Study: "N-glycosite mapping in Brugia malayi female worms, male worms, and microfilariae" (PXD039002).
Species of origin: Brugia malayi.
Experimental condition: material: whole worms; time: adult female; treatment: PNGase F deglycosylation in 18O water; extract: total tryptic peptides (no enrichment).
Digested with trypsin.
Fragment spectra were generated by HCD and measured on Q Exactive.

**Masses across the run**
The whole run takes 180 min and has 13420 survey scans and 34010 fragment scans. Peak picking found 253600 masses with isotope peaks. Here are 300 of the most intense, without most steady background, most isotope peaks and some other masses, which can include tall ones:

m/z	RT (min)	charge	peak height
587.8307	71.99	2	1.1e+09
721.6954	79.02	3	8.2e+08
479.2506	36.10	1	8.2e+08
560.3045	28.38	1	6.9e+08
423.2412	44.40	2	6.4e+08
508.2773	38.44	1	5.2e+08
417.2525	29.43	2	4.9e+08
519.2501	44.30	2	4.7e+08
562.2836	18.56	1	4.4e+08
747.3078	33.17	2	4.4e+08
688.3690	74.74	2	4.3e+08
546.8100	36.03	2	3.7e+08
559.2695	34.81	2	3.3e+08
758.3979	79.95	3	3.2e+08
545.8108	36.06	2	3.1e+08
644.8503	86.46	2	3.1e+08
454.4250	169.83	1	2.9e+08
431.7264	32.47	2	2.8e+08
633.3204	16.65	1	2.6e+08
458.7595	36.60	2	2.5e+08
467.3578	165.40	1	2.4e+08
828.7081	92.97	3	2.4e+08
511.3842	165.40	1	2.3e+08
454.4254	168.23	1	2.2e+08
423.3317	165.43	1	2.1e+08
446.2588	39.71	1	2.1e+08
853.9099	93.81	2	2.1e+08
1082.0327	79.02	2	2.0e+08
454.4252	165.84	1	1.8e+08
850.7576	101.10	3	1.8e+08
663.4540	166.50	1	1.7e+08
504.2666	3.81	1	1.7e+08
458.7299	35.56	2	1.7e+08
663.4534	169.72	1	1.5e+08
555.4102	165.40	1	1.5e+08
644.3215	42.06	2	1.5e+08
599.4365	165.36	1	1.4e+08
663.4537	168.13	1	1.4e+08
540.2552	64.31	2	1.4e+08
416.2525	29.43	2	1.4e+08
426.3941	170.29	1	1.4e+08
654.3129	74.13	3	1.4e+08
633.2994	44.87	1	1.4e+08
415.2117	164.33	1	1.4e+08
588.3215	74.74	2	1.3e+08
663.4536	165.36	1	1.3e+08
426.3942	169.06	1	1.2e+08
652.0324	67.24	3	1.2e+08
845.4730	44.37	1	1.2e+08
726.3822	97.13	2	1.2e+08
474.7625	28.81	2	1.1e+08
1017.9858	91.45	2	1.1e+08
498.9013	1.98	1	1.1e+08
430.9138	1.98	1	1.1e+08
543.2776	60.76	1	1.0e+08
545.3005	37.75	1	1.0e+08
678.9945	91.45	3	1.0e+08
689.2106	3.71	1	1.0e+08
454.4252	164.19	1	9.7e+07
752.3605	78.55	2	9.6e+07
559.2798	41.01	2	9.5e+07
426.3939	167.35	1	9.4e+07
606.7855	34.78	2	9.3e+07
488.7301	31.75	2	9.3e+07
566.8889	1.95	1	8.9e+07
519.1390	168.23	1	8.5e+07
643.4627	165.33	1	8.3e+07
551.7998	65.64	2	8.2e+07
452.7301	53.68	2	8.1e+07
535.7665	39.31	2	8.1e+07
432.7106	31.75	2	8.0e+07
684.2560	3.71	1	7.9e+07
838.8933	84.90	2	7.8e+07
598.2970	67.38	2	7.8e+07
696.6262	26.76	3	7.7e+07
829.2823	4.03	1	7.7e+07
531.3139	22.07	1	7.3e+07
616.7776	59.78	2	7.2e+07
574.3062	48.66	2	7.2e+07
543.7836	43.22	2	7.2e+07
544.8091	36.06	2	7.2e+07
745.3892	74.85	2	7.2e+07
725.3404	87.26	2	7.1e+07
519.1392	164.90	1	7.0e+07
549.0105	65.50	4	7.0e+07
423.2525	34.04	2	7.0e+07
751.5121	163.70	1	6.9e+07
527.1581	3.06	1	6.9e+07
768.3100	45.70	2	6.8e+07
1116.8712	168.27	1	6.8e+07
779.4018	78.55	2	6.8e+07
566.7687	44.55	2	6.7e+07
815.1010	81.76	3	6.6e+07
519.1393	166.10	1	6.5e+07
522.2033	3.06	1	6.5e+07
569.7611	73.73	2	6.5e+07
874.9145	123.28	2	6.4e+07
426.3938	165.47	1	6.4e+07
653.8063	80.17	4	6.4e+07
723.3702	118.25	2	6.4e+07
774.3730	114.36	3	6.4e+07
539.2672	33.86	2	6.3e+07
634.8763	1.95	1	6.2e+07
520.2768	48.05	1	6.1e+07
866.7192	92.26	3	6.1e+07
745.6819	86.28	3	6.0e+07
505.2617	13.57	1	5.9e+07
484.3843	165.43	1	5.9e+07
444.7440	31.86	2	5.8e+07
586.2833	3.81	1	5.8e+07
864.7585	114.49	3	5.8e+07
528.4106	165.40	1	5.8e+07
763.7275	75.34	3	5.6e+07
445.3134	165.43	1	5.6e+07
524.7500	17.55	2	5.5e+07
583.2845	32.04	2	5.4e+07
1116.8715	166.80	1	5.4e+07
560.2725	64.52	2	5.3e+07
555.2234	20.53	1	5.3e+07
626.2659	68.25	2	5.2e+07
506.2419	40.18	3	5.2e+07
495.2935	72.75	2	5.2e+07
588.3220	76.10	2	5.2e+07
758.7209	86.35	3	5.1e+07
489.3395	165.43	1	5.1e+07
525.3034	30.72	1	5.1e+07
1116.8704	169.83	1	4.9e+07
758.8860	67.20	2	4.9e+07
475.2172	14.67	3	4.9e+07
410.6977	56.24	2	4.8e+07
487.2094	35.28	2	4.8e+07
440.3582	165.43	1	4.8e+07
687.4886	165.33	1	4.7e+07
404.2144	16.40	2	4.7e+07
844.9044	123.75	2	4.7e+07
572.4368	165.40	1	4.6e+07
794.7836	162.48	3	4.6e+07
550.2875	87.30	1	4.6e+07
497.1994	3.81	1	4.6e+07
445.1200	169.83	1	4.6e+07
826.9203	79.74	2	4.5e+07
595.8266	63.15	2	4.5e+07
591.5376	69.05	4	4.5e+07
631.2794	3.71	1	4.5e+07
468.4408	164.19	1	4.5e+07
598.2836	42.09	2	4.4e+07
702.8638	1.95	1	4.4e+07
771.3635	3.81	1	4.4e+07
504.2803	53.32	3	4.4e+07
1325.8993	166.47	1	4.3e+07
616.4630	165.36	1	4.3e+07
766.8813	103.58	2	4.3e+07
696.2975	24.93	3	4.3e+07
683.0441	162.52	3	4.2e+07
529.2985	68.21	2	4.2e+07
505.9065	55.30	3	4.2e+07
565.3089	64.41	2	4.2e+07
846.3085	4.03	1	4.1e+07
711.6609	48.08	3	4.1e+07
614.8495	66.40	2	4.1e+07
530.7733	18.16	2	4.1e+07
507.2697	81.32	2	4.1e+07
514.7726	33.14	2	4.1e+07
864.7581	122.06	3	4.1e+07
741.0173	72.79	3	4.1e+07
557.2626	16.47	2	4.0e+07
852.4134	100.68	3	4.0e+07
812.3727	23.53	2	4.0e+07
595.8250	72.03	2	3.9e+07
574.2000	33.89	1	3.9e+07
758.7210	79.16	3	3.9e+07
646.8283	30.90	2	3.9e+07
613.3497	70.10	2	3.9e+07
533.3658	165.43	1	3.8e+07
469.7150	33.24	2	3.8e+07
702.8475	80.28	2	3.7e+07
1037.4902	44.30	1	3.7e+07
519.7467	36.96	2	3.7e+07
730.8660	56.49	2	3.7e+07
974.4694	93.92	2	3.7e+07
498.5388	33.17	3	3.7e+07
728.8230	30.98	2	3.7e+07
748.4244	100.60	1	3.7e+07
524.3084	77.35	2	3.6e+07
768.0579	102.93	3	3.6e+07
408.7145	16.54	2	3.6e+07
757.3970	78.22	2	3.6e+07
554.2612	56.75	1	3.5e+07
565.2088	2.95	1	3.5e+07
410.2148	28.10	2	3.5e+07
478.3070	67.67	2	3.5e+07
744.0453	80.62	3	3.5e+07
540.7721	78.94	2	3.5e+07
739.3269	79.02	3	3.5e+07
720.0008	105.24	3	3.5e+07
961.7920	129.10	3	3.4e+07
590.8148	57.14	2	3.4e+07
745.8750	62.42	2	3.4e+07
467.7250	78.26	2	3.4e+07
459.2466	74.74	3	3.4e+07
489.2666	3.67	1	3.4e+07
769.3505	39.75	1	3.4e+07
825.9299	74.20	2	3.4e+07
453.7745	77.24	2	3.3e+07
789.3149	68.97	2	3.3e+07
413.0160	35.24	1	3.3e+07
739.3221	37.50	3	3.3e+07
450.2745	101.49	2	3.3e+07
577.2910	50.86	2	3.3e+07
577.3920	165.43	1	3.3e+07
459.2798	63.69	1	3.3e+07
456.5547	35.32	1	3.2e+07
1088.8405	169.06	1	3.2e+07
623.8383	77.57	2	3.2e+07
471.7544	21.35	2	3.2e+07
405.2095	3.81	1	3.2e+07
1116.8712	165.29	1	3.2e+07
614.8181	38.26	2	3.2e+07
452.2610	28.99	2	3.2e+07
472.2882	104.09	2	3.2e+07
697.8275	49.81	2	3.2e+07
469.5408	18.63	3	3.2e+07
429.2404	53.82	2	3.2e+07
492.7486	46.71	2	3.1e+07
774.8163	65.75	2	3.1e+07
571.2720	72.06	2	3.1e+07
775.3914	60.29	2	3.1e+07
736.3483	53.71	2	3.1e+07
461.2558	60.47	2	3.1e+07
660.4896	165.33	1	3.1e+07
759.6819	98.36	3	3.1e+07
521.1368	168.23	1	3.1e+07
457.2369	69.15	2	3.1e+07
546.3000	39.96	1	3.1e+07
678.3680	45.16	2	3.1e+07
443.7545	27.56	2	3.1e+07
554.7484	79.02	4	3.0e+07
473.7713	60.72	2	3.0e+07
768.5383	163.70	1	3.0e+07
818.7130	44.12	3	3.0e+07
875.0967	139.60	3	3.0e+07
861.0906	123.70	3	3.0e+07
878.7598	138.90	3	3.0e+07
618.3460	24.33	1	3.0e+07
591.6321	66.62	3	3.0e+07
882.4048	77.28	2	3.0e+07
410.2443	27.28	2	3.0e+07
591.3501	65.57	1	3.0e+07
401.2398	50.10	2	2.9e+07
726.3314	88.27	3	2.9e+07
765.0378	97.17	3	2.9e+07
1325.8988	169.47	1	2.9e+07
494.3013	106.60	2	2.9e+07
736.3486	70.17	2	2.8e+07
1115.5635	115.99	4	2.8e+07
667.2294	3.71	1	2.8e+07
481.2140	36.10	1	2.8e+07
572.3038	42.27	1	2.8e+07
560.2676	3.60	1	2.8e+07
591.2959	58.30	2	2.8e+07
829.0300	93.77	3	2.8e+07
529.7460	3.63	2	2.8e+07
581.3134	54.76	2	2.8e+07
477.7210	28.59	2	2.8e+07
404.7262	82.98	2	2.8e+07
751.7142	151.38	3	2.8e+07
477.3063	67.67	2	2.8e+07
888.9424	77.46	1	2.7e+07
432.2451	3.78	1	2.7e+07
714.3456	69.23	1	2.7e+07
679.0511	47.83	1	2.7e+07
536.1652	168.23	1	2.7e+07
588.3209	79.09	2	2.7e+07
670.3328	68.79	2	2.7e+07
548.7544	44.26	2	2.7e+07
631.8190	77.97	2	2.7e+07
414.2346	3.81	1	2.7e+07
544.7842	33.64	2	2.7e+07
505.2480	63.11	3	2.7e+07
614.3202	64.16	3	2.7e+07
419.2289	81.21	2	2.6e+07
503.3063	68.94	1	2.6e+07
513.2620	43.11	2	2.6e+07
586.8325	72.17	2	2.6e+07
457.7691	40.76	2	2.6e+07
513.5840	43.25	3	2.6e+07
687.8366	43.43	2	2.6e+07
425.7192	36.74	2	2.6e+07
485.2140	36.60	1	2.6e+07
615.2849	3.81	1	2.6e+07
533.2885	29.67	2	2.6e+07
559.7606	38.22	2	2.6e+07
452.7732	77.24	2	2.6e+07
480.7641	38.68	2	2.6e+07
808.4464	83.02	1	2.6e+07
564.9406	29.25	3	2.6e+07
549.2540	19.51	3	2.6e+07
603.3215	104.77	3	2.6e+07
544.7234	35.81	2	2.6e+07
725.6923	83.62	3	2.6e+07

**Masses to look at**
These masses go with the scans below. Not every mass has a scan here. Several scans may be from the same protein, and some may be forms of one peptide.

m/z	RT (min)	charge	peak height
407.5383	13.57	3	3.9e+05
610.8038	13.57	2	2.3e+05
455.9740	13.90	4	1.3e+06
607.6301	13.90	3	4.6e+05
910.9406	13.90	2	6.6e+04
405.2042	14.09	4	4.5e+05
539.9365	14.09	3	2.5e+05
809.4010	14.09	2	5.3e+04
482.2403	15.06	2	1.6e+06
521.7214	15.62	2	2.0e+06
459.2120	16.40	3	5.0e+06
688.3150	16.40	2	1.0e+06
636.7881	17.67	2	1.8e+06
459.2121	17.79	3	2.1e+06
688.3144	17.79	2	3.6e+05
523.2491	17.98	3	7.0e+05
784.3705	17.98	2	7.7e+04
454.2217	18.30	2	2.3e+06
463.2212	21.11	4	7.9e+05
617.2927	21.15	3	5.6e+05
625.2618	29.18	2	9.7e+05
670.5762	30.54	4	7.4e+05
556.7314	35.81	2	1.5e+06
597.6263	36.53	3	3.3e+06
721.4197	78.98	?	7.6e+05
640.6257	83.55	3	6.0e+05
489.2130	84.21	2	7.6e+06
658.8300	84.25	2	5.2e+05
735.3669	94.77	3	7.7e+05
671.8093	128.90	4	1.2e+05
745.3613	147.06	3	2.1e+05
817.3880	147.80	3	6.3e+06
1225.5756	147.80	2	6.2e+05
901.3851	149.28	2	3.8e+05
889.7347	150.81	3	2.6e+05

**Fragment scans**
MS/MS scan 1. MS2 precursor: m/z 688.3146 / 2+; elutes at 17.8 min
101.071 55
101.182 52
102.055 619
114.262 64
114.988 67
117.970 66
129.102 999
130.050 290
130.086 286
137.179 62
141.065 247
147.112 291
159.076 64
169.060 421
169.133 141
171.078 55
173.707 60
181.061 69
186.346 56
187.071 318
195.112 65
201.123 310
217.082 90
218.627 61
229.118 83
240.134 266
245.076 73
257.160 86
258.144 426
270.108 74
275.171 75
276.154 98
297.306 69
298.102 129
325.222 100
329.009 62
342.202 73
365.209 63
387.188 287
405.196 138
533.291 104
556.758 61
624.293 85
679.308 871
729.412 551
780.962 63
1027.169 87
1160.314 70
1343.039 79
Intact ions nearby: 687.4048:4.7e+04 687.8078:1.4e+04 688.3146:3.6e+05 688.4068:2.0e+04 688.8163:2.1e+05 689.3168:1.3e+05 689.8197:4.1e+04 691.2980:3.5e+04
Hits:
* EGESDEPVKEEK - 99%
Protein: Bm10410 (Bm10410, A0A0K0IN56)
Peak labels:
  129.102 y1-H2O
  679.308 precursor-H2O(2+)
  102.055 a1
  729.412 y6
  258.144 y2-H2O
  169.060 b2-H2O
  187.071 b2
  147.112 y1
  387.188 y3-H2O
  130.086 y1-NH3
  405.196 y3
  298.102 b3-H2O
  533.291 y4
  325.222 int PVK
  276.154 y2
  217.082 int ES
  245.076 int DE
  159.076 a2
  365.209 y6(2+)

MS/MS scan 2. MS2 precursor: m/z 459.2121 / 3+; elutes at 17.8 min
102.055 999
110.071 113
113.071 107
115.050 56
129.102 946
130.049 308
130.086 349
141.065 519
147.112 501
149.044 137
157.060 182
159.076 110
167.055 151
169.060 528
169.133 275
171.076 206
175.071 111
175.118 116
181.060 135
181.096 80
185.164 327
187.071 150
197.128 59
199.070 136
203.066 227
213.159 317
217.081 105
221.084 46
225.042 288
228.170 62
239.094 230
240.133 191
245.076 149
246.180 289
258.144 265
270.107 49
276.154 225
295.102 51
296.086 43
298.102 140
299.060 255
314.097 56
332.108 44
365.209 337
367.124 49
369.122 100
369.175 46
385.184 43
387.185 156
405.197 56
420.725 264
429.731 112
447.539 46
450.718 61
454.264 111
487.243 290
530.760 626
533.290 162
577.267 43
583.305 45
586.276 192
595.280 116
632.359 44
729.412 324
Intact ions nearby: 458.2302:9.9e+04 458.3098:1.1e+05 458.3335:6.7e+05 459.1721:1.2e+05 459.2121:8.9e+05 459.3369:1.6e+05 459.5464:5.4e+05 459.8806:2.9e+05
Same neutral mass as scan 1, in a different charge state and at about the same time. Shared peaks include scan 1's b2, y1, y2, y3, y4, y6 and y6(2+).
Hits:
* EGESDEPVKEEK - 99%
Protein: Bm10410 (Bm10410, A0A0K0IN56)
Peak labels:
  102.055 a1
  129.102 y1-H2O
  530.760 y9(2+)
  169.060 b2-H2O
  147.112 y1
  130.086 y1-NH3
  365.209 y6(2+)
  729.412 y6
  487.243 y8(2+)
  169.133 int PV-CO
  258.144 y2-H2O
  420.725 y7-H2O(2+)
  203.066 int SD
  276.154 y2
  586.276 y10-H2O(2+)
  533.290 y4
  387.185 y3-H2O
  187.071 b2
  245.076 int DE
  298.102 b3-H2O
  199.070 int ES-H2O
  595.280 y10(2+)
  429.731 y7(2+)
  175.071 int SD-CO
  454.264 int EPVK
  159.076 a2
  217.081 int ES
  228.170 int VK
  197.128 int PV
  405.197 y3
  314.097 int ESD-H2O
  583.305 int PVKEE
  332.108 int ESD
  632.359 y5

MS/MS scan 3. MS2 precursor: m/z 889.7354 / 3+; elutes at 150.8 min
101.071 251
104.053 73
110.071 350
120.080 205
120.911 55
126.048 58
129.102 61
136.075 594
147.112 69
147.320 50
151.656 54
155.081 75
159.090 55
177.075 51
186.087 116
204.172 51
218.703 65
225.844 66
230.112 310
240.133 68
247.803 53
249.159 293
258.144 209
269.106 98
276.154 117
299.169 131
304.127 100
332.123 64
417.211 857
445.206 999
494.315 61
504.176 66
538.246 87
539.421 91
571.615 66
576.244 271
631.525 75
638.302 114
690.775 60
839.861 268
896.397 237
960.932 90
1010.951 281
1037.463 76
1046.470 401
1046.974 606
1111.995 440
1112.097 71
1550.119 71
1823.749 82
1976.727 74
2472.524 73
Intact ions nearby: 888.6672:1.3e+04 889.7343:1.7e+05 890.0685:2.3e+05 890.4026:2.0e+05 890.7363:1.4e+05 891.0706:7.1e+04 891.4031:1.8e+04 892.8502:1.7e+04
Hits:
* [Gln->pyro-Glu]-QGYIMATQIGQIMHAMEQDFDEK - 90%
Protein: BMA-PAT-10, isoform c (Bma-pat-10, A0A1I9G673)
Peak labels:
  445.206 b4
  417.211 a4
  1046.974 y18(2+) iso1
  136.075 imm Y
  1111.995 y19(2+)
  1046.470 y18(2+)
  110.071 imm H
  230.112 int TQ
  1010.951 y17(2+)
  576.244 b5
  839.861 y14(2+)
  101.071 imm Q
  896.397 y15(2+)
  258.144 y2-H2O
  120.080 imm F
  299.169 int QIG
  276.154 y2
  186.087 int GQ
  304.127 a3
  269.106 int MH
  538.246 y4
  1037.463 y18-H2O(2+)
  104.053 imm M
  147.112 y1
  504.176 int MEQD
  332.123 b3
  129.102 y1-H2O
  690.775 y11(2+)

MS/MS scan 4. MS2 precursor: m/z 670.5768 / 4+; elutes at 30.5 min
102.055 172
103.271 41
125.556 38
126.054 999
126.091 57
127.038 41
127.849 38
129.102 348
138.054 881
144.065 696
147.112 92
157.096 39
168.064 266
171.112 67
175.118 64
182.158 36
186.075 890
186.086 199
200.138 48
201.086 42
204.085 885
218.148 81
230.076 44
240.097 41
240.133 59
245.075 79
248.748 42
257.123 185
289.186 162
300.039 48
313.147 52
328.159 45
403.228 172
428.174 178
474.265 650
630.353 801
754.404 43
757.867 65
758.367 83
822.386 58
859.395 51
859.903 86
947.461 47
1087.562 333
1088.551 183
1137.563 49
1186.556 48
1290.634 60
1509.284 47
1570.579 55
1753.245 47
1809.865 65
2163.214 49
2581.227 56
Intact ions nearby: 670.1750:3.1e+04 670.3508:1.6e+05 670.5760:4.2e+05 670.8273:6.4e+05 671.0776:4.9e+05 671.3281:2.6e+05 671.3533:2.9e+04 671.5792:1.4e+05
Hits: no reliable match

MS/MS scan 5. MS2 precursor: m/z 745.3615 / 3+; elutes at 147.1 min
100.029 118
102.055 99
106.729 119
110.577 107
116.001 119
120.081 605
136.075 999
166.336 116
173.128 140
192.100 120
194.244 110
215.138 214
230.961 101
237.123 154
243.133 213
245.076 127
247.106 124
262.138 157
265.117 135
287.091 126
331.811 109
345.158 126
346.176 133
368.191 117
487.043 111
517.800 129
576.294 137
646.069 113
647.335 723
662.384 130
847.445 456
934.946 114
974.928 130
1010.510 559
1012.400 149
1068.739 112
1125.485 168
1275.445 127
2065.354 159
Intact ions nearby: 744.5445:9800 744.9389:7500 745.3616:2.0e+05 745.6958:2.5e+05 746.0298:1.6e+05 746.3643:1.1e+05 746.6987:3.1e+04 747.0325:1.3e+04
Hits:
* LEFDEFC[Carbamidomethyl]ALVYTVANTVDK - 90%
Protein: BMA-PAT-10, isoform c (Bma-pat-10, A0A1I9G673)
Peak labels:
  136.075 imm Y
  647.335 y6
  120.081 imm F
  1010.510 y9
  847.445 y8
  215.138 a2
  243.133 b2
  1125.485 b9
  262.138 y2
  237.123 int YT-CO
  1012.400 b8
  576.294 y5
  265.117 int YT
  245.076 int DE
  345.158 int C[Carbamidomethyl]AL
  247.106 int YT-H2O
  102.055 imm E

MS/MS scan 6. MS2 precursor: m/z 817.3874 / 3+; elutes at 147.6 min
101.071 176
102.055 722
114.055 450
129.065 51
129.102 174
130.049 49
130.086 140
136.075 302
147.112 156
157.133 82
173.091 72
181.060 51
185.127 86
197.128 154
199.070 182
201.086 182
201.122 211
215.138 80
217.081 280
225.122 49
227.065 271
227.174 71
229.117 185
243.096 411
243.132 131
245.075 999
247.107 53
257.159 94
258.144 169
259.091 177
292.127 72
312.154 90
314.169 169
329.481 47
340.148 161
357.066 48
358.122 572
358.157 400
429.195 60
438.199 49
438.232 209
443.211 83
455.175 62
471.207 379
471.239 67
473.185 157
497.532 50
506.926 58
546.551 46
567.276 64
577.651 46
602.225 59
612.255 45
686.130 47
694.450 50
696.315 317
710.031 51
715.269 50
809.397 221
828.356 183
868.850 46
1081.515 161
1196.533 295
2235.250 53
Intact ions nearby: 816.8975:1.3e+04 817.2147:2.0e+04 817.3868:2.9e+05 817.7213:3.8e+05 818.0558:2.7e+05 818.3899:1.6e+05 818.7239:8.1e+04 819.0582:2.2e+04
Hits:
* [Acetyl]-AEDIDEILAEIDGSQIEEYQK - 99%
Protein: BMA-PAT-10, isoform c (Bma-pat-10, A0A1I9G673)
Peak labels:
  102.055 imm E
  358.122 b3
  114.055 b1
  243.096 b2
  358.157 int EDI
  471.207 b4
  696.315 y5
  136.075 imm Y
  1196.533 y10
  809.397 y6
  438.232 y3
  828.356 b7
  101.071 imm Q
  129.102 y1-H2O
  258.144 y2-NH3
  314.169 int LAE
  1081.515 y9
  340.148 y5-NH3(2+)
  473.185 int EDID
  147.112 y1
  130.086 y1-NH3
  257.159 y2-H2O
  443.211 a4
  471.239 int IDEI
  567.276 y4
  429.195 int AEID
  715.269 b6

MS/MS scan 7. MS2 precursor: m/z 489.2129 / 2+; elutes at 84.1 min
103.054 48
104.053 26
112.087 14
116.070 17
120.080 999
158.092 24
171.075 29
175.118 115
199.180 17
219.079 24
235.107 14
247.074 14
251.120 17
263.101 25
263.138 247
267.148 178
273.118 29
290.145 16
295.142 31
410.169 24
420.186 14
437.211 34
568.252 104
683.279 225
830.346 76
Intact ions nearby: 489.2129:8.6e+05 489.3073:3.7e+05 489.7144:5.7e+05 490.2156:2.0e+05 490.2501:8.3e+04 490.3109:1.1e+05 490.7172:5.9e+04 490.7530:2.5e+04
Hits:
* FFDMFDR - 99%
Protein: BMA-PAT-10, isoform c (Bma-pat-10, A0A1I9G673)
Peak labels:
  120.080 imm F
  683.279 y5
  267.148 a2
  175.118 y1
  568.252 y4
  830.346 y6
  437.211 y3
  295.142 b2
  273.118 y2-NH3
  104.053 imm M
  263.101 int FD
  410.169 b3
  219.079 int DM-CO
  158.092 y1-NH3
  290.145 y2
  247.074 int DM
  420.186 y3-NH3
  112.087 imm R-NH3
  235.107 int FD-CO

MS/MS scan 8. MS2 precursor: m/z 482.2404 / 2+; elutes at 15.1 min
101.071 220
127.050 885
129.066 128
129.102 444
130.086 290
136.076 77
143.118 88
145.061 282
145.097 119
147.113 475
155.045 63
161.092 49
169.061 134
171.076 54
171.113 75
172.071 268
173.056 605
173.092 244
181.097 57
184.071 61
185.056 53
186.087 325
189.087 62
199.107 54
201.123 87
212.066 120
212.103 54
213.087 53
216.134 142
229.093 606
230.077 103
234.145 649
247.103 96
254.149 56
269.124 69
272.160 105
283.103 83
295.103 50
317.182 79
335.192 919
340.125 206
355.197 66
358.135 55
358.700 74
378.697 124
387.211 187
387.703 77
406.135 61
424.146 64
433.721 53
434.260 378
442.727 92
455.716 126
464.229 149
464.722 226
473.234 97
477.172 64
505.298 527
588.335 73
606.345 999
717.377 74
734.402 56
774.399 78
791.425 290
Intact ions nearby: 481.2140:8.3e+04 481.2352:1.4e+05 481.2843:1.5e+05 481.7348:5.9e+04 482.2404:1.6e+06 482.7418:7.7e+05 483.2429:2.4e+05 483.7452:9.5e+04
Hits:
* GDGQTAVTSK - 99%
Protein: Bm10410 (Bm10410, A0A0K0IN56)
Peak labels:
  606.345 y6
  335.192 y3
  234.145 y2
  173.056 b2
  505.298 y5
  147.113 y1
  129.102 y1-H2O
  434.260 y4
  186.087 int GQ
  130.086 y1-NH3
  791.425 y8
  145.061 a2
  173.092 int TA
  101.071 imm Q
  340.125 b4-H2O
  387.211 y8-H2O(2+)
  216.134 y2-H2O
  212.066 b3-H2O
  145.097 int TA-CO
  272.160 int TAV
  230.077 b3
  473.234 precursor-H2O(2+)
  143.118 int AV-CO
  201.123 int VT
  317.182 y3-H2O
  774.399 y8-NH3
  387.703 y8-NH3(2+)
  171.113 int AV
  717.377 y7-NH3
  358.700 y7-H2O(2+)
  588.335 y6-H2O
  155.045 b2-H2O
  189.087 int TS
  734.402 y7
  254.149 int TAV-H2O
  358.135 b4
  171.076 int TS-H2O
  161.092 int TS-CO

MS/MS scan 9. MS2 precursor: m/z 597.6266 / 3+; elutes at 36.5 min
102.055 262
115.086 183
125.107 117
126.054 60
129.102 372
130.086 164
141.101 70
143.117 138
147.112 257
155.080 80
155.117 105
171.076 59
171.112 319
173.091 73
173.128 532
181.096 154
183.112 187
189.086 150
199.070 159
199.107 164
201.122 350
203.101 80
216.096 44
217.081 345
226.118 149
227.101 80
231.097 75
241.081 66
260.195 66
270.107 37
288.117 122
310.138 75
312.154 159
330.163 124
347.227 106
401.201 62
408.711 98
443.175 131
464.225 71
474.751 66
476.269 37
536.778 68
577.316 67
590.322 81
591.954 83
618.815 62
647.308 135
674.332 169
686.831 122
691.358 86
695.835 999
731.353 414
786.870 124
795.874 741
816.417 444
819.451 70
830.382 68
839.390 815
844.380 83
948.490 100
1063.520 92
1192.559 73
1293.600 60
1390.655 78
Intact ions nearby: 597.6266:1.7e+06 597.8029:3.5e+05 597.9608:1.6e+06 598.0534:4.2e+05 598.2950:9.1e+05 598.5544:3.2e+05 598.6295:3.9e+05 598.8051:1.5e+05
Hits:
* LSEAPTEDEKNTESLK - 99%
Protein: Bm10410 (Bm10410, A0A0K0IN56)
Peak labels:
  695.835 y12(2+)
  839.390 y15(2+)
  795.874 y14(2+)
  173.128 a2
  731.353 y13(2+)
  129.102 y1-H2O
  201.122 b2
  217.081 int SE
  171.112 int PT-CO
  102.055 imm E
  147.112 y1
  183.112 b2-H2O
  674.332 y6-NH3
  130.086 y1-NH3
  199.107 int PT
  199.070 int SE-H2O
  312.154 b3-H2O
  181.096 int PT-H2O
  189.086 int SE-CO
  647.308 y11(2+)
  443.175 int PTED
  786.870 y14-H2O(2+)
  330.163 b3
  686.831 y12-H2O(2+)
  288.117 int SEA
  347.227 y3
  948.490 y8
  1063.520 y9
  691.358 y6
  203.101 int TE-CO
  1390.655 y12
  231.097 int TE
  1192.559 y10
  819.451 y7
  830.382 y15-H2O(2+)
  577.316 y5
  474.751 y8(2+)
  260.195 y2
  401.201 b4
  1293.600 y11
  216.096 int NT
  270.107 int SEA-H2O
  476.269 y4

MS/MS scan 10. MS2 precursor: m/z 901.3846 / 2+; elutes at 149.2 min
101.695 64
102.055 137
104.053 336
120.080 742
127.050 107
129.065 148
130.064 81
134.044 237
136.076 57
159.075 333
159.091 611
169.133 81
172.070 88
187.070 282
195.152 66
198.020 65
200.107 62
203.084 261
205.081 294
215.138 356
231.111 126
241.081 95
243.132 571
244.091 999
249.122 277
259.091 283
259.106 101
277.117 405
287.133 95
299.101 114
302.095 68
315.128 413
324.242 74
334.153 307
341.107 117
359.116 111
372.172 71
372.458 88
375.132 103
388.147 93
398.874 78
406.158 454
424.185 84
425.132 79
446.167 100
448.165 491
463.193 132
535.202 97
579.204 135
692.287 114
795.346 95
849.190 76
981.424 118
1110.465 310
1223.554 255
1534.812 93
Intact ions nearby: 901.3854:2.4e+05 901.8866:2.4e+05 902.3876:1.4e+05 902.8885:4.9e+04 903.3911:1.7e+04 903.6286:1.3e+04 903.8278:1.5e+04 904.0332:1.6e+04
Hits:
* IEFEEFWELMAGDAD - 99%
Protein: BMA-PAT-10, isoform c (Bma-pat-10, A0A1I9G673)
Peak labels:
  244.091 int AGD
  120.080 imm F
  159.091 imm W
  243.132 b2
  448.165 y5
  406.158 int EFE
  315.128 int AGDA
  277.117 int EF
  215.138 a2
  104.053 imm M
  1110.465 b8
  334.153 int FW
  205.081 y2
  259.091 int EE
  187.070 y2-H2O
  249.122 int EF-CO
  203.084 int MA
  1223.554 b9
  134.044 y1
  129.065 int AG
  102.055 imm E
  579.204 y6
  463.193 int EFW
  981.424 b7
  692.287 y7
  359.116 y4-H2O
  375.132 int MAGD
  259.106 int EF-H2O
  535.202 int EFEE
  795.346 b6
  241.081 int EE-H2O
  388.147 int EFE-H2O
  302.095 y3-H2O

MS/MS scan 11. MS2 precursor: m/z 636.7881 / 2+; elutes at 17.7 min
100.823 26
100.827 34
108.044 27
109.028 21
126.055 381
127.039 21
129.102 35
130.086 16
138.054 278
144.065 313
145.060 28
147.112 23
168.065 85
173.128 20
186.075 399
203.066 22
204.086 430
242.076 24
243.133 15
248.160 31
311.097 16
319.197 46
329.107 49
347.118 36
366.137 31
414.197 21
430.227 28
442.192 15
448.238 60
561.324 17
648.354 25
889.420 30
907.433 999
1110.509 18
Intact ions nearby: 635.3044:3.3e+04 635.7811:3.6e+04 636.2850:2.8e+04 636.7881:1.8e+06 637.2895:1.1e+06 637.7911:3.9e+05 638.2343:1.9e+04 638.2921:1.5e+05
Hits:
* GSDSIEATK + O-linked sugar of composition HexNAc1Hex1 (+365.132 Da) (site open) - 90%
Protein: Bm10410 (Bm10410, A0A0K0IN56)
Peak labels:
  907.433 Y0
  204.086 HexNAc oxonium
  186.075 HexNAc-H2O oxonium
  144.065 HexNAc fragment oxonium
  138.054 HexNAc fragment oxonium
  168.065 HexNAc-2H2O oxonium
  448.238 y4
  329.107 b4-H2O
  319.197 y3
  347.118 b4
  129.102 y1-H2O
  248.160 y2
  366.137 HexHexNAc oxonium
  430.227 y4-H2O
  145.060 b2
  648.354 y6
  242.076 b3-H2O
  147.112 y1
  203.066 int SD
  1110.509 Y1
  561.324 y5
  130.086 y1-NH3
  442.192 b5-H2O
  243.133 int IE

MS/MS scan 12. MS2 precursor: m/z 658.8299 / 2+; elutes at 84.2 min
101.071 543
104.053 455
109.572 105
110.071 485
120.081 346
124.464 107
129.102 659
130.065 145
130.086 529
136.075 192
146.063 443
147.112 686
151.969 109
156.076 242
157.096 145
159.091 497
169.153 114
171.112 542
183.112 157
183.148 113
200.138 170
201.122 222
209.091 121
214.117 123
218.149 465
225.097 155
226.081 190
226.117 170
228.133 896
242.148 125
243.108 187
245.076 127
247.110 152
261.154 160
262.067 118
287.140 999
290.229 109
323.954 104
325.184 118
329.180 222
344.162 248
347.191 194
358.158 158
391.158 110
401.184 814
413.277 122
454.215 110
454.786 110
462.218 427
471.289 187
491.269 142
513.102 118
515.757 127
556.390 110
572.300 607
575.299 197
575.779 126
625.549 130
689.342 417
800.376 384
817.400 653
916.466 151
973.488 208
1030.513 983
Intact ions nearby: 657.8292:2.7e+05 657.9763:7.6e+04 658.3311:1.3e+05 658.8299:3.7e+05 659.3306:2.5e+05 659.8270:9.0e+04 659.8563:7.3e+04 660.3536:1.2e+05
Hits:
* [Acetyl]-MLGGVQNLDEAK - 99%
Protein: Bm4976, isoform b (Bm4976, A0A1I9G0K6)
Peak labels:
  287.140 b2
  1030.513 y10
  228.133 int VQ
  401.184 b4
  147.112 y1
  129.102 y1-H2O
  817.400 y7
  572.300 y11(2+)
  101.071 imm Q
  171.112 int LG
  130.086 y1-NH3
  218.149 y2
  104.053 imm M
  146.063 a1
  462.218 y4
  689.342 y6
  800.376 y7-NH3
  344.162 b3
  329.180 y3-H2O
  201.122 y2-NH3
  973.488 y9
  575.299 y5
  347.191 y3
  243.108 int QN
  200.138 y2-H2O
  358.158 int LDE
  916.466 y8
  157.096 int GV
  245.076 int DE
  515.757 y10(2+)
  214.117 int GGV

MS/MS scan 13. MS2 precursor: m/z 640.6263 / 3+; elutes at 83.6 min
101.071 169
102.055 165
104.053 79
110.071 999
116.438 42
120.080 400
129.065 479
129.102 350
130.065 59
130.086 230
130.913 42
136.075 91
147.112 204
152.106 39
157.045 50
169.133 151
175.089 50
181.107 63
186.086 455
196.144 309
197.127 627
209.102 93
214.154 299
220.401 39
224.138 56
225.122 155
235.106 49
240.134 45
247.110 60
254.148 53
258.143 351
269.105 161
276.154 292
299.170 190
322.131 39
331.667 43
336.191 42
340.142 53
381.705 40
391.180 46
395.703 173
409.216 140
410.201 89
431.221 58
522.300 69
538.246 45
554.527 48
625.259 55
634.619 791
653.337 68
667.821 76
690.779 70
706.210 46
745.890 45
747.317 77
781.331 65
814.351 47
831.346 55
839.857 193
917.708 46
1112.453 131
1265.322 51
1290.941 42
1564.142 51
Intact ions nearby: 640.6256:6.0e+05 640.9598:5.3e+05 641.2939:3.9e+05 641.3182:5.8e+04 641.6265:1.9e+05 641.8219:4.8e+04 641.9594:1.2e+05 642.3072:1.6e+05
Compared with scan 3, this peptide measures about 747.33 Da lighter. Shared peaks include scan 3's y1, y2, y4, y11(2+) and y14(2+).
Hits:
* QIGQIMHAMEQDFDEK - 99%
Protein: BMA-PAT-10, isoform c (Bma-pat-10, A0A1I9G673)
Peak labels:
  110.071 imm H
  634.619 precursor-H2O(3+)
  186.086 int GQ
  120.080 imm F
  258.143 y2-H2O
  129.102 y1-H2O
  214.154 a2
  276.154 y2
  130.086 y1-NH3
  147.112 y1
  839.857 y14(2+)
  299.170 b3
  395.703 b7-H2O(2+)
  101.071 a1
  102.055 imm E
  269.105 int MH
  225.122 b2-NH3
  409.216 b4-H2O
  1112.453 y9
  209.102 int HA
  410.201 b4-NH3
  104.053 imm M
  747.317 y12(2+)
  690.779 y11(2+)
  522.300 b5-H2O
  653.337 b6-H2O
  781.331 y6
  181.107 int HA-CO
  431.221 b8-H2O(2+)
  224.138 b2-H2O
  625.259 y10(2+)
  831.346 y14-NH3(2+)
  340.142 int MHA
  814.351 b14-NH3(2+)
  391.180 y3
  538.246 y4

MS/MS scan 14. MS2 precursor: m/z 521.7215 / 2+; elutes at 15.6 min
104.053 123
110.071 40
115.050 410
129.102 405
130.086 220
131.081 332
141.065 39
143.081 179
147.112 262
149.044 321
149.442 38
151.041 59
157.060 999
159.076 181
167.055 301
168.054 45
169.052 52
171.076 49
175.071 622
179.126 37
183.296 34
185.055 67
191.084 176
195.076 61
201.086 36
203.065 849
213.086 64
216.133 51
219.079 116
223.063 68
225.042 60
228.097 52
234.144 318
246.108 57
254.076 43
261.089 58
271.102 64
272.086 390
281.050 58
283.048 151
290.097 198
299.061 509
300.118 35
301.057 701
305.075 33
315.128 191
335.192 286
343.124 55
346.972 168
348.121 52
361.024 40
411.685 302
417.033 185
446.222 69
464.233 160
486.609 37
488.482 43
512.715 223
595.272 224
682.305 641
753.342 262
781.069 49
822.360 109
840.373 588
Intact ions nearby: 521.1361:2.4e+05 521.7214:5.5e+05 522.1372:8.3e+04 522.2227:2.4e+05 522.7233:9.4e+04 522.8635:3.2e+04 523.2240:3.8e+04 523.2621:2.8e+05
Hits:
* SDSASMETSK - 99%
Protein: Bm10410 (Bm10410, A0A0K0IN56)
Peak labels:
  203.065 b2
  682.305 y6
  175.071 a2
  840.373 y8
  129.102 y1-H2O
  272.086 b3-H2O
  131.081 int SA-CO
  234.144 y2
  411.685 y8-H2O(2+)
  335.192 y3
  147.112 y1
  753.342 y7
  595.272 y5
  512.715 precursor-H2O(2+)
  130.086 y1-NH3
  290.097 b3
  159.076 int SA
  191.084 int SM-CO
  464.233 y4
  104.053 imm M
  219.079 int SM
  822.360 y8-H2O
  446.222 y4-H2O
  185.055 b2-H2O
  261.089 int ME
  246.108 int SAS
  343.124 b4-H2O
  228.097 int SAS-H2O
  348.121 int SME
  216.133 y2-H2O
  141.065 int SA-H2O

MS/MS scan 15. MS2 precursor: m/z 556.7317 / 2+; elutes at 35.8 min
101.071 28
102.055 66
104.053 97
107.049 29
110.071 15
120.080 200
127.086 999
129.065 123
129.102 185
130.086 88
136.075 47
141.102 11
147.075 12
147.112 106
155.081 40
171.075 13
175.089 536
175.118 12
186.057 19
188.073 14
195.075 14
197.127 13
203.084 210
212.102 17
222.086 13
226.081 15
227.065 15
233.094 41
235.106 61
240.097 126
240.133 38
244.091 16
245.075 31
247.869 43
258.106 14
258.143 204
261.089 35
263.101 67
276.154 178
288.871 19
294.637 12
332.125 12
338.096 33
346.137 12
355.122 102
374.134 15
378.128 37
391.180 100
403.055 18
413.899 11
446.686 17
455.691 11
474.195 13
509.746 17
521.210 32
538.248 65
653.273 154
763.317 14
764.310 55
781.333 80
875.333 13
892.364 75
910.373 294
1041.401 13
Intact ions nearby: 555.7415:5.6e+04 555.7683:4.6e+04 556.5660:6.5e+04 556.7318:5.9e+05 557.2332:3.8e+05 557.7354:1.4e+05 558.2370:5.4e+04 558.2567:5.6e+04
Relative to scan 13, this peptide measures about 807.41 Da lighter. The peaks in common include that scan's y1, y2, y3, y4 and y6.
Hits:
* AMEQDFDEK - 99%
Protein: BMA-PAT-10, isoform c (Bma-pat-10, A0A1I9G673)
Peak labels:
  175.089 a2
  910.373 y7
  203.084 b2
  258.143 y2-H2O
  120.080 imm F
  129.102 y1-H2O
  276.154 y2
  653.273 y5
  240.097 int EQ-H2O
  147.112 y1
  391.180 y3
  104.053 imm M
  130.086 y1-NH3
  781.333 y6
  892.364 y7-H2O
  263.101 int DF
  102.055 imm E
  538.248 y4
  235.106 int DF-CO
  764.310 y6-NH3
  233.094 int ME-CO
  378.128 int DFD
  261.089 int ME
  521.210 y8(2+)
  245.075 int DE
  101.071 imm Q
  446.686 y7-H2O(2+)
  244.091 int QD
  227.065 int DE-H2O
  763.317 y6-H2O
  258.106 int EQ
  332.125 b3
  455.691 y7(2+)

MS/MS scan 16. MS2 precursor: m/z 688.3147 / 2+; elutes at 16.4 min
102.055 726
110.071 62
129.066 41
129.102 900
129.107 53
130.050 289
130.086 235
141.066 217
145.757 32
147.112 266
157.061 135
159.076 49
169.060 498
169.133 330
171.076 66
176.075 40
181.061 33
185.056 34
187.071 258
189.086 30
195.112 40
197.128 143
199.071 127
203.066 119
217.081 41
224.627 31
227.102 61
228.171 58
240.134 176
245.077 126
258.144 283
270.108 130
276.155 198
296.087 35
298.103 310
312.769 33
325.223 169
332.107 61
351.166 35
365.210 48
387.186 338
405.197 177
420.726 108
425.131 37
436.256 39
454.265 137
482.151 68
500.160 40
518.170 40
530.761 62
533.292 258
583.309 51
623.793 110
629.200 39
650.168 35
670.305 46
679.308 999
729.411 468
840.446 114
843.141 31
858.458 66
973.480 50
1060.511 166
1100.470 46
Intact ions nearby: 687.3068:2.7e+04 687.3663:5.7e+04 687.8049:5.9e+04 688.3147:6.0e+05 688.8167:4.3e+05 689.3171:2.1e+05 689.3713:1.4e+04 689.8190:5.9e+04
The same precursor as scan 1. Shared peaks include that scan's b2, y1, y2, y3, y4, y6 and y6(2+).
Hits:
* EGESDEPVKEEK - 99%
Protein: Bm10410 (Bm10410, A0A0K0IN56)
Peak labels:
  679.308 precursor-H2O(2+)
  129.102 y1-H2O
  102.055 a1
  169.060 b2-H2O
  729.411 y6
  387.186 y3-H2O
  169.133 int PV-CO
  298.103 b3-H2O
  258.144 y2-H2O
  147.112 y1
  533.292 y4
  187.071 b2
  130.086 y1-NH3
  276.155 y2
  405.197 y3
  325.223 int PVK
  1060.511 y9
  197.128 int PV
  454.265 int EPVK
  199.071 int ES-H2O
  245.077 int DE
  203.066 int SD
  840.446 y7-H2O
  623.793 y11(2+)
  420.726 y7-H2O(2+)
  858.458 y7
  530.761 y9(2+)
  332.107 int ESD
  227.102 int EP
  228.171 int VK
  583.309 int PVKEE
  973.480 y8
  159.076 a2
  365.210 y6(2+)
  1100.470 b10
  217.081 int ES
  500.160 b5-H2O
  518.170 b5
  629.200 b6-H2O
  185.056 int SD-H2O
  189.086 int ES-CO

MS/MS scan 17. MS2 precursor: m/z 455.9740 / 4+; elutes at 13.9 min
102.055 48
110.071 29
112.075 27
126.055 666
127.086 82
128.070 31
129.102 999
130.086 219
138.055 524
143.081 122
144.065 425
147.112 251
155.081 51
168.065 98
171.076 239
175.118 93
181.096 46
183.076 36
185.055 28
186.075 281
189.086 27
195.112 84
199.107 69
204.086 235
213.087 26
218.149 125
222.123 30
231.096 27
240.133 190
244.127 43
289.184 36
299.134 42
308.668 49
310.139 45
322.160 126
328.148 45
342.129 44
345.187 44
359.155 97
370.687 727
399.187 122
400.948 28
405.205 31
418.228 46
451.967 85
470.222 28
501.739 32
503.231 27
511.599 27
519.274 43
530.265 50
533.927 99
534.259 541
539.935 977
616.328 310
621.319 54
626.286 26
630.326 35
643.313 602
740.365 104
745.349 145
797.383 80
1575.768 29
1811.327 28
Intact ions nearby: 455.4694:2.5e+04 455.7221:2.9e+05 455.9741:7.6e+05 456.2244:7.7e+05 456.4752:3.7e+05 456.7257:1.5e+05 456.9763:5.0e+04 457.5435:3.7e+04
Hits:
* KDDEKEEKPT[Glycan:O-HexNAc1]EAAK - 90%
Protein: Bm10410 (Bm10410, A0A0K0IN56)
Peak labels:
  129.102 y1-H2O
  539.935 Y0(3+)
  138.055 HexNAc fragment oxonium
  144.065 HexNAc fragment oxonium
  616.328 y6
  186.075 HexNAc-H2O oxonium
  147.112 y1
  171.076 b3-H2O(2+)
  204.086 HexNAc oxonium
  130.086 y1-NH3
  218.149 y2
  399.187 int PTEA
  143.081 int AA
  168.065 HexNAc-2H2O oxonium
  359.155 b3
  199.107 int PT
  621.319 y11-H2O(2+)
  308.668 y6(2+)
  102.055 imm E
  181.096 int PT-H2O
  418.228 y4
  328.148 int PTE
  310.139 int PTE-H2O
  342.129 b3-NH3
  519.274 y5
  244.127 b2
  289.184 y3
  630.326 y11(2+)
  501.739 b8(2+)
  405.205 Y0(4+)
  470.222 int PTEAA
  231.096 int TE
  213.087 int TE-H2O

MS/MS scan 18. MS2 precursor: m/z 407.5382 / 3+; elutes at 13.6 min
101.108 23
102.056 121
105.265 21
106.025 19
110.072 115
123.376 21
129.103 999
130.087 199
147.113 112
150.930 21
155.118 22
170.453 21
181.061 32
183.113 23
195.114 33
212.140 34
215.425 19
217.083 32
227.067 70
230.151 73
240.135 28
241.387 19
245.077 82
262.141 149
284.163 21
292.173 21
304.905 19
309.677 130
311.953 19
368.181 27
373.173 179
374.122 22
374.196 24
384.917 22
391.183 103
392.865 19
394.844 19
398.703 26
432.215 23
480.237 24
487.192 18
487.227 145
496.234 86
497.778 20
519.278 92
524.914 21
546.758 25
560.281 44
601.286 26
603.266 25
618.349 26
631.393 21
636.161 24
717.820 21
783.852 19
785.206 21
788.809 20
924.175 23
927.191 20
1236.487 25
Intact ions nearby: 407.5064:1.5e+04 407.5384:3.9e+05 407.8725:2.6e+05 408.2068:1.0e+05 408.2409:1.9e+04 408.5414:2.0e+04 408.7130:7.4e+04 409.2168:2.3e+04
Hits:
* TKEDEVKEDK - 99%
Protein: Bm10410 (Bm10410, A0A0K0IN56)
Peak labels:
  129.103 y1-H2O
  130.087 y1-NH3
  373.173 y3-H2O
  262.141 y2
  487.227 y8-H2O(2+)
  309.677 y5(2+)
  102.056 imm E
  147.113 y1
  391.183 y3
  519.278 y4
  496.234 y8(2+)
  230.151 b2
  560.281 y9(2+)
  212.140 b2-H2O
  618.349 y5
  603.266 b5
  480.237 b8(2+)
  374.196 y6(2+)
  101.108 imm K
  374.122 int EDE

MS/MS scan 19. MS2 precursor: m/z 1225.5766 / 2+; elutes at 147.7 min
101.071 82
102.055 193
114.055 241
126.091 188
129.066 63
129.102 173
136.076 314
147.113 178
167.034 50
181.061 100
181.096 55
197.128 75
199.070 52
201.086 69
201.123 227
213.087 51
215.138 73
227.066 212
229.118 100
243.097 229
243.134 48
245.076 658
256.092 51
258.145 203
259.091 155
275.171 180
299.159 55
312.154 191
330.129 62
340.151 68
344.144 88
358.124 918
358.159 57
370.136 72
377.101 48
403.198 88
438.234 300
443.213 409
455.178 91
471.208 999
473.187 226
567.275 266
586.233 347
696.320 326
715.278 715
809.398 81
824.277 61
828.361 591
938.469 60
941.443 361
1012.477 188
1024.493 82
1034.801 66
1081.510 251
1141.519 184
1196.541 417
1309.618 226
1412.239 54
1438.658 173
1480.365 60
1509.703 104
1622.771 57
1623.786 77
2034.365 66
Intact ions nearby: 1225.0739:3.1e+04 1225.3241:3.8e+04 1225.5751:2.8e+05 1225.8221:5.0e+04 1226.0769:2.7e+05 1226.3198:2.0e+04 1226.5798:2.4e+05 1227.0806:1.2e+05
Same neutral mass as scan 6, in a different charge state and at about the same time. Shared peaks include scan 6's b7, y1, y3, y4, y5, y6, y9 and y10.
Hits:
* [Acetyl]-AEDIDEILAEIDGSQIEEYQK - 99%
Protein: BMA-PAT-10, isoform c (Bma-pat-10, A0A1I9G673)
Peak labels:
  471.208 b4
  358.124 b3
  715.278 b6
  245.076 int ED
  828.361 b7
  1196.541 y10
  443.213 a4
  941.443 b8
  586.233 b5
  696.320 y5
  136.076 imm Y
  438.234 y3
  567.275 y4
  1081.510 y9
  114.055 b1
  243.097 b2
  201.123 int DI-CO
  473.187 int EDID
  1309.618 y11
  227.066 int ED-H2O
  258.145 y2-NH3
  102.055 imm E
  1012.477 b9
  1141.519 b10
  275.171 y2
  147.113 y1
  129.102 y1-H2O
  1438.658 y12
  259.091 int EE
  1509.703 y13
  229.118 int DI
  344.144 int DID
  1024.493 y8
  101.071 imm Q
  809.398 y6
  1623.786 y14 iso1
  215.138 int EI-CO
  201.086 int AE
  340.151 int EDI-H2O
  330.129 a3
  1622.771 y14
  358.159 int EDI
  243.134 int EI

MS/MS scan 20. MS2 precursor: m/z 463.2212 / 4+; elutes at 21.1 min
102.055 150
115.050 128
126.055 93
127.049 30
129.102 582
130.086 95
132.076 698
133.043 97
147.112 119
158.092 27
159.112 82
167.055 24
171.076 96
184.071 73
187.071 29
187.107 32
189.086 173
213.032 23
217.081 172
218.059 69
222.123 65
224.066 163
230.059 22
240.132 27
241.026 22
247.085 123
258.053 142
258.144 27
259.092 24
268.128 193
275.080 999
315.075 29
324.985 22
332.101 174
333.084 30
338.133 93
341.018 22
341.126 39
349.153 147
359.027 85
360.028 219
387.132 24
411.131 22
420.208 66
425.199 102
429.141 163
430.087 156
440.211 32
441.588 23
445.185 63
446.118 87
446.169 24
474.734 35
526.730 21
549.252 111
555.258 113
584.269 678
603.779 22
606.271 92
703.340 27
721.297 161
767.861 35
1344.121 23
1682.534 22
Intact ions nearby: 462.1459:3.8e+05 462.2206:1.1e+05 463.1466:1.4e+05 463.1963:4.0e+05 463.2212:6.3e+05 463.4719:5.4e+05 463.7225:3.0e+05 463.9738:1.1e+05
Hits:
* VSEEAKEEVKDGEGSEK - 99%
Protein: Bm10410 (Bm10410, A0A0K0IN56)
Peak labels:
  584.269 y16(3+)
  129.102 y1-H2O
  721.297 y7
  102.055 imm E
  147.112 y1
  555.258 y15(3+)
  549.252 y5
  425.199 y8(2+)
  130.086 y1-NH3
  606.271 y6
  159.112 a2
  420.208 y4
  474.734 y9(2+)
  767.861 y14(2+)
  187.107 b2
  703.340 y13(2+)
  258.144 y2-H2O
  603.779 y11(2+)

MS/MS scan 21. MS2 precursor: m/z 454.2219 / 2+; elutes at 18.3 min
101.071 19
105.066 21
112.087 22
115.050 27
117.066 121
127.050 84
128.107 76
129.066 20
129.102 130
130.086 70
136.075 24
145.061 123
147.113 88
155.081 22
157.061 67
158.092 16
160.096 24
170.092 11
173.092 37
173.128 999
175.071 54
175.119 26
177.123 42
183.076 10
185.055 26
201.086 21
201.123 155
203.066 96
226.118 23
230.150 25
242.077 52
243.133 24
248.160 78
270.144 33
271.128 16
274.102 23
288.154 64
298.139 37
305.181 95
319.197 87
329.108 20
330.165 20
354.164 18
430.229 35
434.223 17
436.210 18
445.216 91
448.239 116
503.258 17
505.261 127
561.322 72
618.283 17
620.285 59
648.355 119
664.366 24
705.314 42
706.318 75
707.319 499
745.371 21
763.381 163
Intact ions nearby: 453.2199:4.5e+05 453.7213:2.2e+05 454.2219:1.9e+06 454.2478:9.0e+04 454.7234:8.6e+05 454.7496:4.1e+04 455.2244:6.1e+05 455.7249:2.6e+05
Hits:
* GSDSIEATK - 99%
Protein: Bm10410 (Bm10410, A0A0K0IN56)
Peak labels:
  763.381 y7
  129.102 y1-H2O
  145.061 b2
  117.066 a2
  648.355 y6
  448.239 y4
  445.216 precursor-H2O(2+)
  147.113 y1
  319.197 y3
  127.050 b2-H2O
  248.160 y2
  561.322 y5
  130.086 y1-NH3
  242.077 b3-H2O
  430.229 y4-H2O
  230.150 y2-H2O
  745.371 y7-H2O
  329.108 b4-H2O
  330.165 int SIE

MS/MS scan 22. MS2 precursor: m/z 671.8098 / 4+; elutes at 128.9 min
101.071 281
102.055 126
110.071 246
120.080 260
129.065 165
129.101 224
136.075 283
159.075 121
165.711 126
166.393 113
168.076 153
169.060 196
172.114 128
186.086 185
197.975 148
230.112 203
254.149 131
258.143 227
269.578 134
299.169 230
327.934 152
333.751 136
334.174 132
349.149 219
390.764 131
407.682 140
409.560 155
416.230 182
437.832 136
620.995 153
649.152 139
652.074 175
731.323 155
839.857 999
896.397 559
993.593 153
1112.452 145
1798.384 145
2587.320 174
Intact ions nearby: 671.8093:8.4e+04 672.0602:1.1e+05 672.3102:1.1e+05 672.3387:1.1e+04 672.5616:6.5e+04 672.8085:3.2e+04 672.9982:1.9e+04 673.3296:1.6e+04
Compared with scan 3, this peptide measures about 17.03 Da heavier. Recurring here: scan 3's y14(2+) and y15(2+). Shifted by that mass: that scan's b3 to 349.149.
Hits:
* QGYIMATQIGQIMHAMEQDFDEK - 60%
Protein: BMA-PAT-10, isoform c (Bma-pat-10, A0A1I9G673), if the peptide is right
Peak labels:
  839.857 y14(2+)
  896.397 y15(2+)
  136.075 imm Y
  101.071 a1
  120.080 imm F
  110.071 imm H
  299.169 int QIG
  258.143 y2-H2O
  129.101 y1-H2O
  349.149 b3
  230.112 int TQ
  169.060 b2-NH3
  186.086 b2
  168.076 b2-H2O
  1112.452 y9
  334.174 int GYI
  102.055 imm E

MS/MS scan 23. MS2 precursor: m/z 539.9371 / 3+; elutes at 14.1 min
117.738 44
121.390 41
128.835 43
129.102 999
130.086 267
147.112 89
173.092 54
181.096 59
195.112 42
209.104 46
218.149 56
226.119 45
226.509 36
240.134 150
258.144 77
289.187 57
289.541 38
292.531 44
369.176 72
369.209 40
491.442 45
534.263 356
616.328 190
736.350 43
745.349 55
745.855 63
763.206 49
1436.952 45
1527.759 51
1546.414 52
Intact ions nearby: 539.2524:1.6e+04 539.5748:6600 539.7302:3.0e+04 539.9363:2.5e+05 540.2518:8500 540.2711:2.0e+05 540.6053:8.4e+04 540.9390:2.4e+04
Hits:
* KDDEKEEKPTEAAK - 90%
Protein: Bm10410 (Bm10410, A0A0K0IN56)
Peak labels:
  129.102 y1-H2O
  534.263 precursor-NH3(3+)
  130.086 y1-NH3
  616.328 y6
  147.112 y1
  289.187 y3
  218.149 y2
  226.119 b2-H2O
  736.350 b13(2+)

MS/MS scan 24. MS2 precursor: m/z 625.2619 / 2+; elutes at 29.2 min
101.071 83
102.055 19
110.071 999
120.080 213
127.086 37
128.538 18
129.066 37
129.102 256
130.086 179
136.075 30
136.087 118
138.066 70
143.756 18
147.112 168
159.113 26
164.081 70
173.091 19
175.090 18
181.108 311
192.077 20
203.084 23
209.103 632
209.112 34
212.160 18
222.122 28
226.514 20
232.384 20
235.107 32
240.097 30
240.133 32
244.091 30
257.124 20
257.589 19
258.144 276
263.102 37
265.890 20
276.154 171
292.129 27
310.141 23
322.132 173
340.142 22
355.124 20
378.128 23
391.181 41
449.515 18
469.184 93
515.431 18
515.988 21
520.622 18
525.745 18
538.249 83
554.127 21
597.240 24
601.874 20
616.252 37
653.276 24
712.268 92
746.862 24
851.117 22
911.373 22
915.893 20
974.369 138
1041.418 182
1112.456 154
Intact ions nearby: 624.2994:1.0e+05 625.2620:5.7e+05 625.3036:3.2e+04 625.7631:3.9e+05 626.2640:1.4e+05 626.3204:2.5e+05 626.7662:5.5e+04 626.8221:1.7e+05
Against scan 15, this peptide measures about 137.06 Da heavier. Shared peaks include scan 15's y1, y2, y3, y4 and y5. Shifted by that mass: that scan's b2 to 340.142 (b3 here), b3 to 469.184 (b4 here).
Hits:
* HAMEQDFDEK - 99%
Protein: BMA-PAT-10, isoform c (Bma-pat-10, A0A1I9G673)
Peak labels:
  110.071 imm H
  209.103 b2
  181.108 a2
  258.144 y2-H2O
  129.102 y1-H2O
  120.080 imm F
  1041.418 y8
  130.086 y1-NH3
  322.132 b3-H2O
  276.154 y2
  147.112 y1
  1112.456 y9
  974.369 b8
  469.184 b4
  712.268 b6
  101.071 imm Q
  538.249 y4
  391.181 y3
  616.252 precursor-H2O(2+)
  263.102 int DF
  235.107 int DF-CO
  244.091 int QD
  653.276 y5
  597.240 b5
  378.128 int DFD
  203.084 int AM
  340.142 b3
  102.055 imm E
  175.090 int AM-CO

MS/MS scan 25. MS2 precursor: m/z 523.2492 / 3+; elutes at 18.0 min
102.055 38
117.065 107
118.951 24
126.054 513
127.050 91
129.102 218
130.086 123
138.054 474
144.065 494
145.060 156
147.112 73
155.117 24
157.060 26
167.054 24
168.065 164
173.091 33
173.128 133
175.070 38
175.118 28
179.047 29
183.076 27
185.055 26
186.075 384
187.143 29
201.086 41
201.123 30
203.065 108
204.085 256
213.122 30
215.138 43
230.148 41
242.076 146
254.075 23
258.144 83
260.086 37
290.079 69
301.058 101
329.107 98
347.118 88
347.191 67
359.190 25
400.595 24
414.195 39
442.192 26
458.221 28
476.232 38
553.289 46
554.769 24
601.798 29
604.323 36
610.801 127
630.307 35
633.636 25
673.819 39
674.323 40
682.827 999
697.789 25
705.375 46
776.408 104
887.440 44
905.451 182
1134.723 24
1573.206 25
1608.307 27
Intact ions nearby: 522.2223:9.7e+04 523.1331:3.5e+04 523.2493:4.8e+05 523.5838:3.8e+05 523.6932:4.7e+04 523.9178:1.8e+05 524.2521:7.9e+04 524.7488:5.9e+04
Hits:
* GSDSIEATKEAEK + O-linked sugar of composition HexNAc1 (+203.079 Da) (site open) - 90%
Protein: Bm10410 (Bm10410, A0A0K0IN56)
Peak labels:
  682.827 Y0(2+)
  144.065 HexNAc fragment oxonium
  138.054 HexNAc fragment oxonium
  186.075 HexNAc-H2O oxonium
  204.085 HexNAc oxonium
  129.102 y1-H2O
  905.451 y8
  168.065 HexNAc-2H2O oxonium
  145.060 b2
  242.076 b3-H2O
  173.128 int SI-CO
  610.801 y11(2+)
  130.086 y1-NH3
  203.065 int SD
  117.065 a2
  776.408 y7
  329.107 b4-H2O
  127.050 b2-H2O
  347.118 b4
  258.144 y2-H2O
  147.112 y1
  347.191 y3
  705.375 y6
  553.289 y10(2+)
  887.440 y8-H2O
  201.086 int EA
  230.148 int TK
  102.055 imm E
  476.232 y4
  175.070 int SD-CO
  260.086 b3
  604.323 y5
  173.091 int AT
  201.123 int SI
  601.798 y11-H2O(2+)
  458.221 y4-H2O
  183.076 int EA-H2O
  185.055 int SD-H2O
  442.192 b5-H2O
  359.190 int TKE

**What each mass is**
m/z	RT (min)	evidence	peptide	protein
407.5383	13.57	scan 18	TKEDEVKEDK	Bm10410 (A0A0K0IN56)
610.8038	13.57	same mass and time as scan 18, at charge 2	TKEDEVKEDK	Bm10410 (A0A0K0IN56)
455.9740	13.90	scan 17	KDDEKEEKPT[Glycan:O-HexNAc1]EAAK	Bm10410 (A0A0K0IN56)
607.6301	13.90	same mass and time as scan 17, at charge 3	KDDEKEEKPT[Glycan:O-HexNAc1]EAAK	Bm10410 (A0A0K0IN56)
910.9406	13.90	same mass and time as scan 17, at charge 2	KDDEKEEKPT[Glycan:O-HexNAc1]EAAK	Bm10410 (A0A0K0IN56)
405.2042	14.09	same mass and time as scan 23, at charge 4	KDDEKEEKPTEAAK	Bm10410 (A0A0K0IN56)
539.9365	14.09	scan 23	KDDEKEEKPTEAAK	Bm10410 (A0A0K0IN56)
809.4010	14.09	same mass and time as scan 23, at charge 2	KDDEKEEKPTEAAK	Bm10410 (A0A0K0IN56)
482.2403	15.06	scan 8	GDGQTAVTSK	Bm10410 (A0A0K0IN56)
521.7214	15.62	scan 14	SDSASMETSK	Bm10410 (A0A0K0IN56)
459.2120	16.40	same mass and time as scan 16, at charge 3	EGESDEPVKEEK	Bm10410 (A0A0K0IN56)
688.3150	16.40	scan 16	EGESDEPVKEEK	Bm10410 (A0A0K0IN56)
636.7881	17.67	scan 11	GSDSIEATK with O-linked sugar of composition HexNAc1Hex1 (+365.132 Da); the site is not settled	Bm10410 (A0A0K0IN56)
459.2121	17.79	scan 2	EGESDEPVKEEK	Bm10410 (A0A0K0IN56)
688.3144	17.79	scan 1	EGESDEPVKEEK	Bm10410 (A0A0K0IN56)
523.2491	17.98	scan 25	GSDSIEATKEAEK, carrying O-linked sugar of composition HexNAc1 (+203.079 Da) at an undetermined site	Bm10410 (A0A0K0IN56)
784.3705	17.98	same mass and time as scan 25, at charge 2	GSDSIEATKEAEK plus O-linked sugar of composition HexNAc1 (+203.079 Da), site not determined	Bm10410 (A0A0K0IN56)
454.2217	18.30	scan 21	GSDSIEATK	Bm10410 (A0A0K0IN56)
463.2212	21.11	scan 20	VSEEAKEEVKDGEGSEK	Bm10410 (A0A0K0IN56)
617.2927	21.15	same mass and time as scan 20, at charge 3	VSEEAKEEVKDGEGSEK	Bm10410 (A0A0K0IN56)
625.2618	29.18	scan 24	HAMEQDFDEK	Bma-pat-10
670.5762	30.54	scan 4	not assigned	-
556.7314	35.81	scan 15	AMEQDFDEK	Bma-pat-10
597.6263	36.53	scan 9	LSEAPTEDEKNTESLK	Bm10410 (A0A0K0IN56)
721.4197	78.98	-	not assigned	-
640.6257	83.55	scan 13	QIGQIMHAMEQDFDEK	Bma-pat-10
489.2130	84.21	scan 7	FFDMFDR	Bma-pat-10
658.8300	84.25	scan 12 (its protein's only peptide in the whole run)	[Acetyl]-MLGGVQNLDEAK	Bm4976, isoform b (A0A1I9G0K6) (rests on one peptide)
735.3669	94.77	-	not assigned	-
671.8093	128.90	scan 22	QGYIMATQIGQIMHAMEQDFDEK (uncertain)	Bma-pat-10, if the peptide is right
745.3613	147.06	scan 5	LEFDEFC[Carbamidomethyl]ALVYTVANTVDK	Bma-pat-10
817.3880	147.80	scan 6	[Acetyl]-AEDIDEILAEIDGSQIEEYQK	Bma-pat-10
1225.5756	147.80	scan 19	[Acetyl]-AEDIDEILAEIDGSQIEEYQK	Bma-pat-10
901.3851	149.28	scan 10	IEFEEFWELMAGDAD	Bma-pat-10
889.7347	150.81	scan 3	[Gln->pyro-Glu]-QGYIMATQIGQIMHAMEQDFDEK	Bma-pat-10

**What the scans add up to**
- Scans 1, 2, 8, 9, 11, 14, 16, 17, 18, 20, 21, 23 and 25: 9 peptides of Bm10410 (Bm10410, A0A0K0IN56). These scans cover residues 97-106, 114-123, 201-216, 218-266 and 272-288 of its 300 residues.
- Scans 3, 5, 6, 7, 10, 13, 15, 19 and 24: 8 peptides of BMA-PAT-10, isoform c (Bma-pat-10, A0A1I9G673). These scans cover residues 20-47, 50-72, 89-107 and 165-179 of its 179 residues. Scan 22 may belong here too.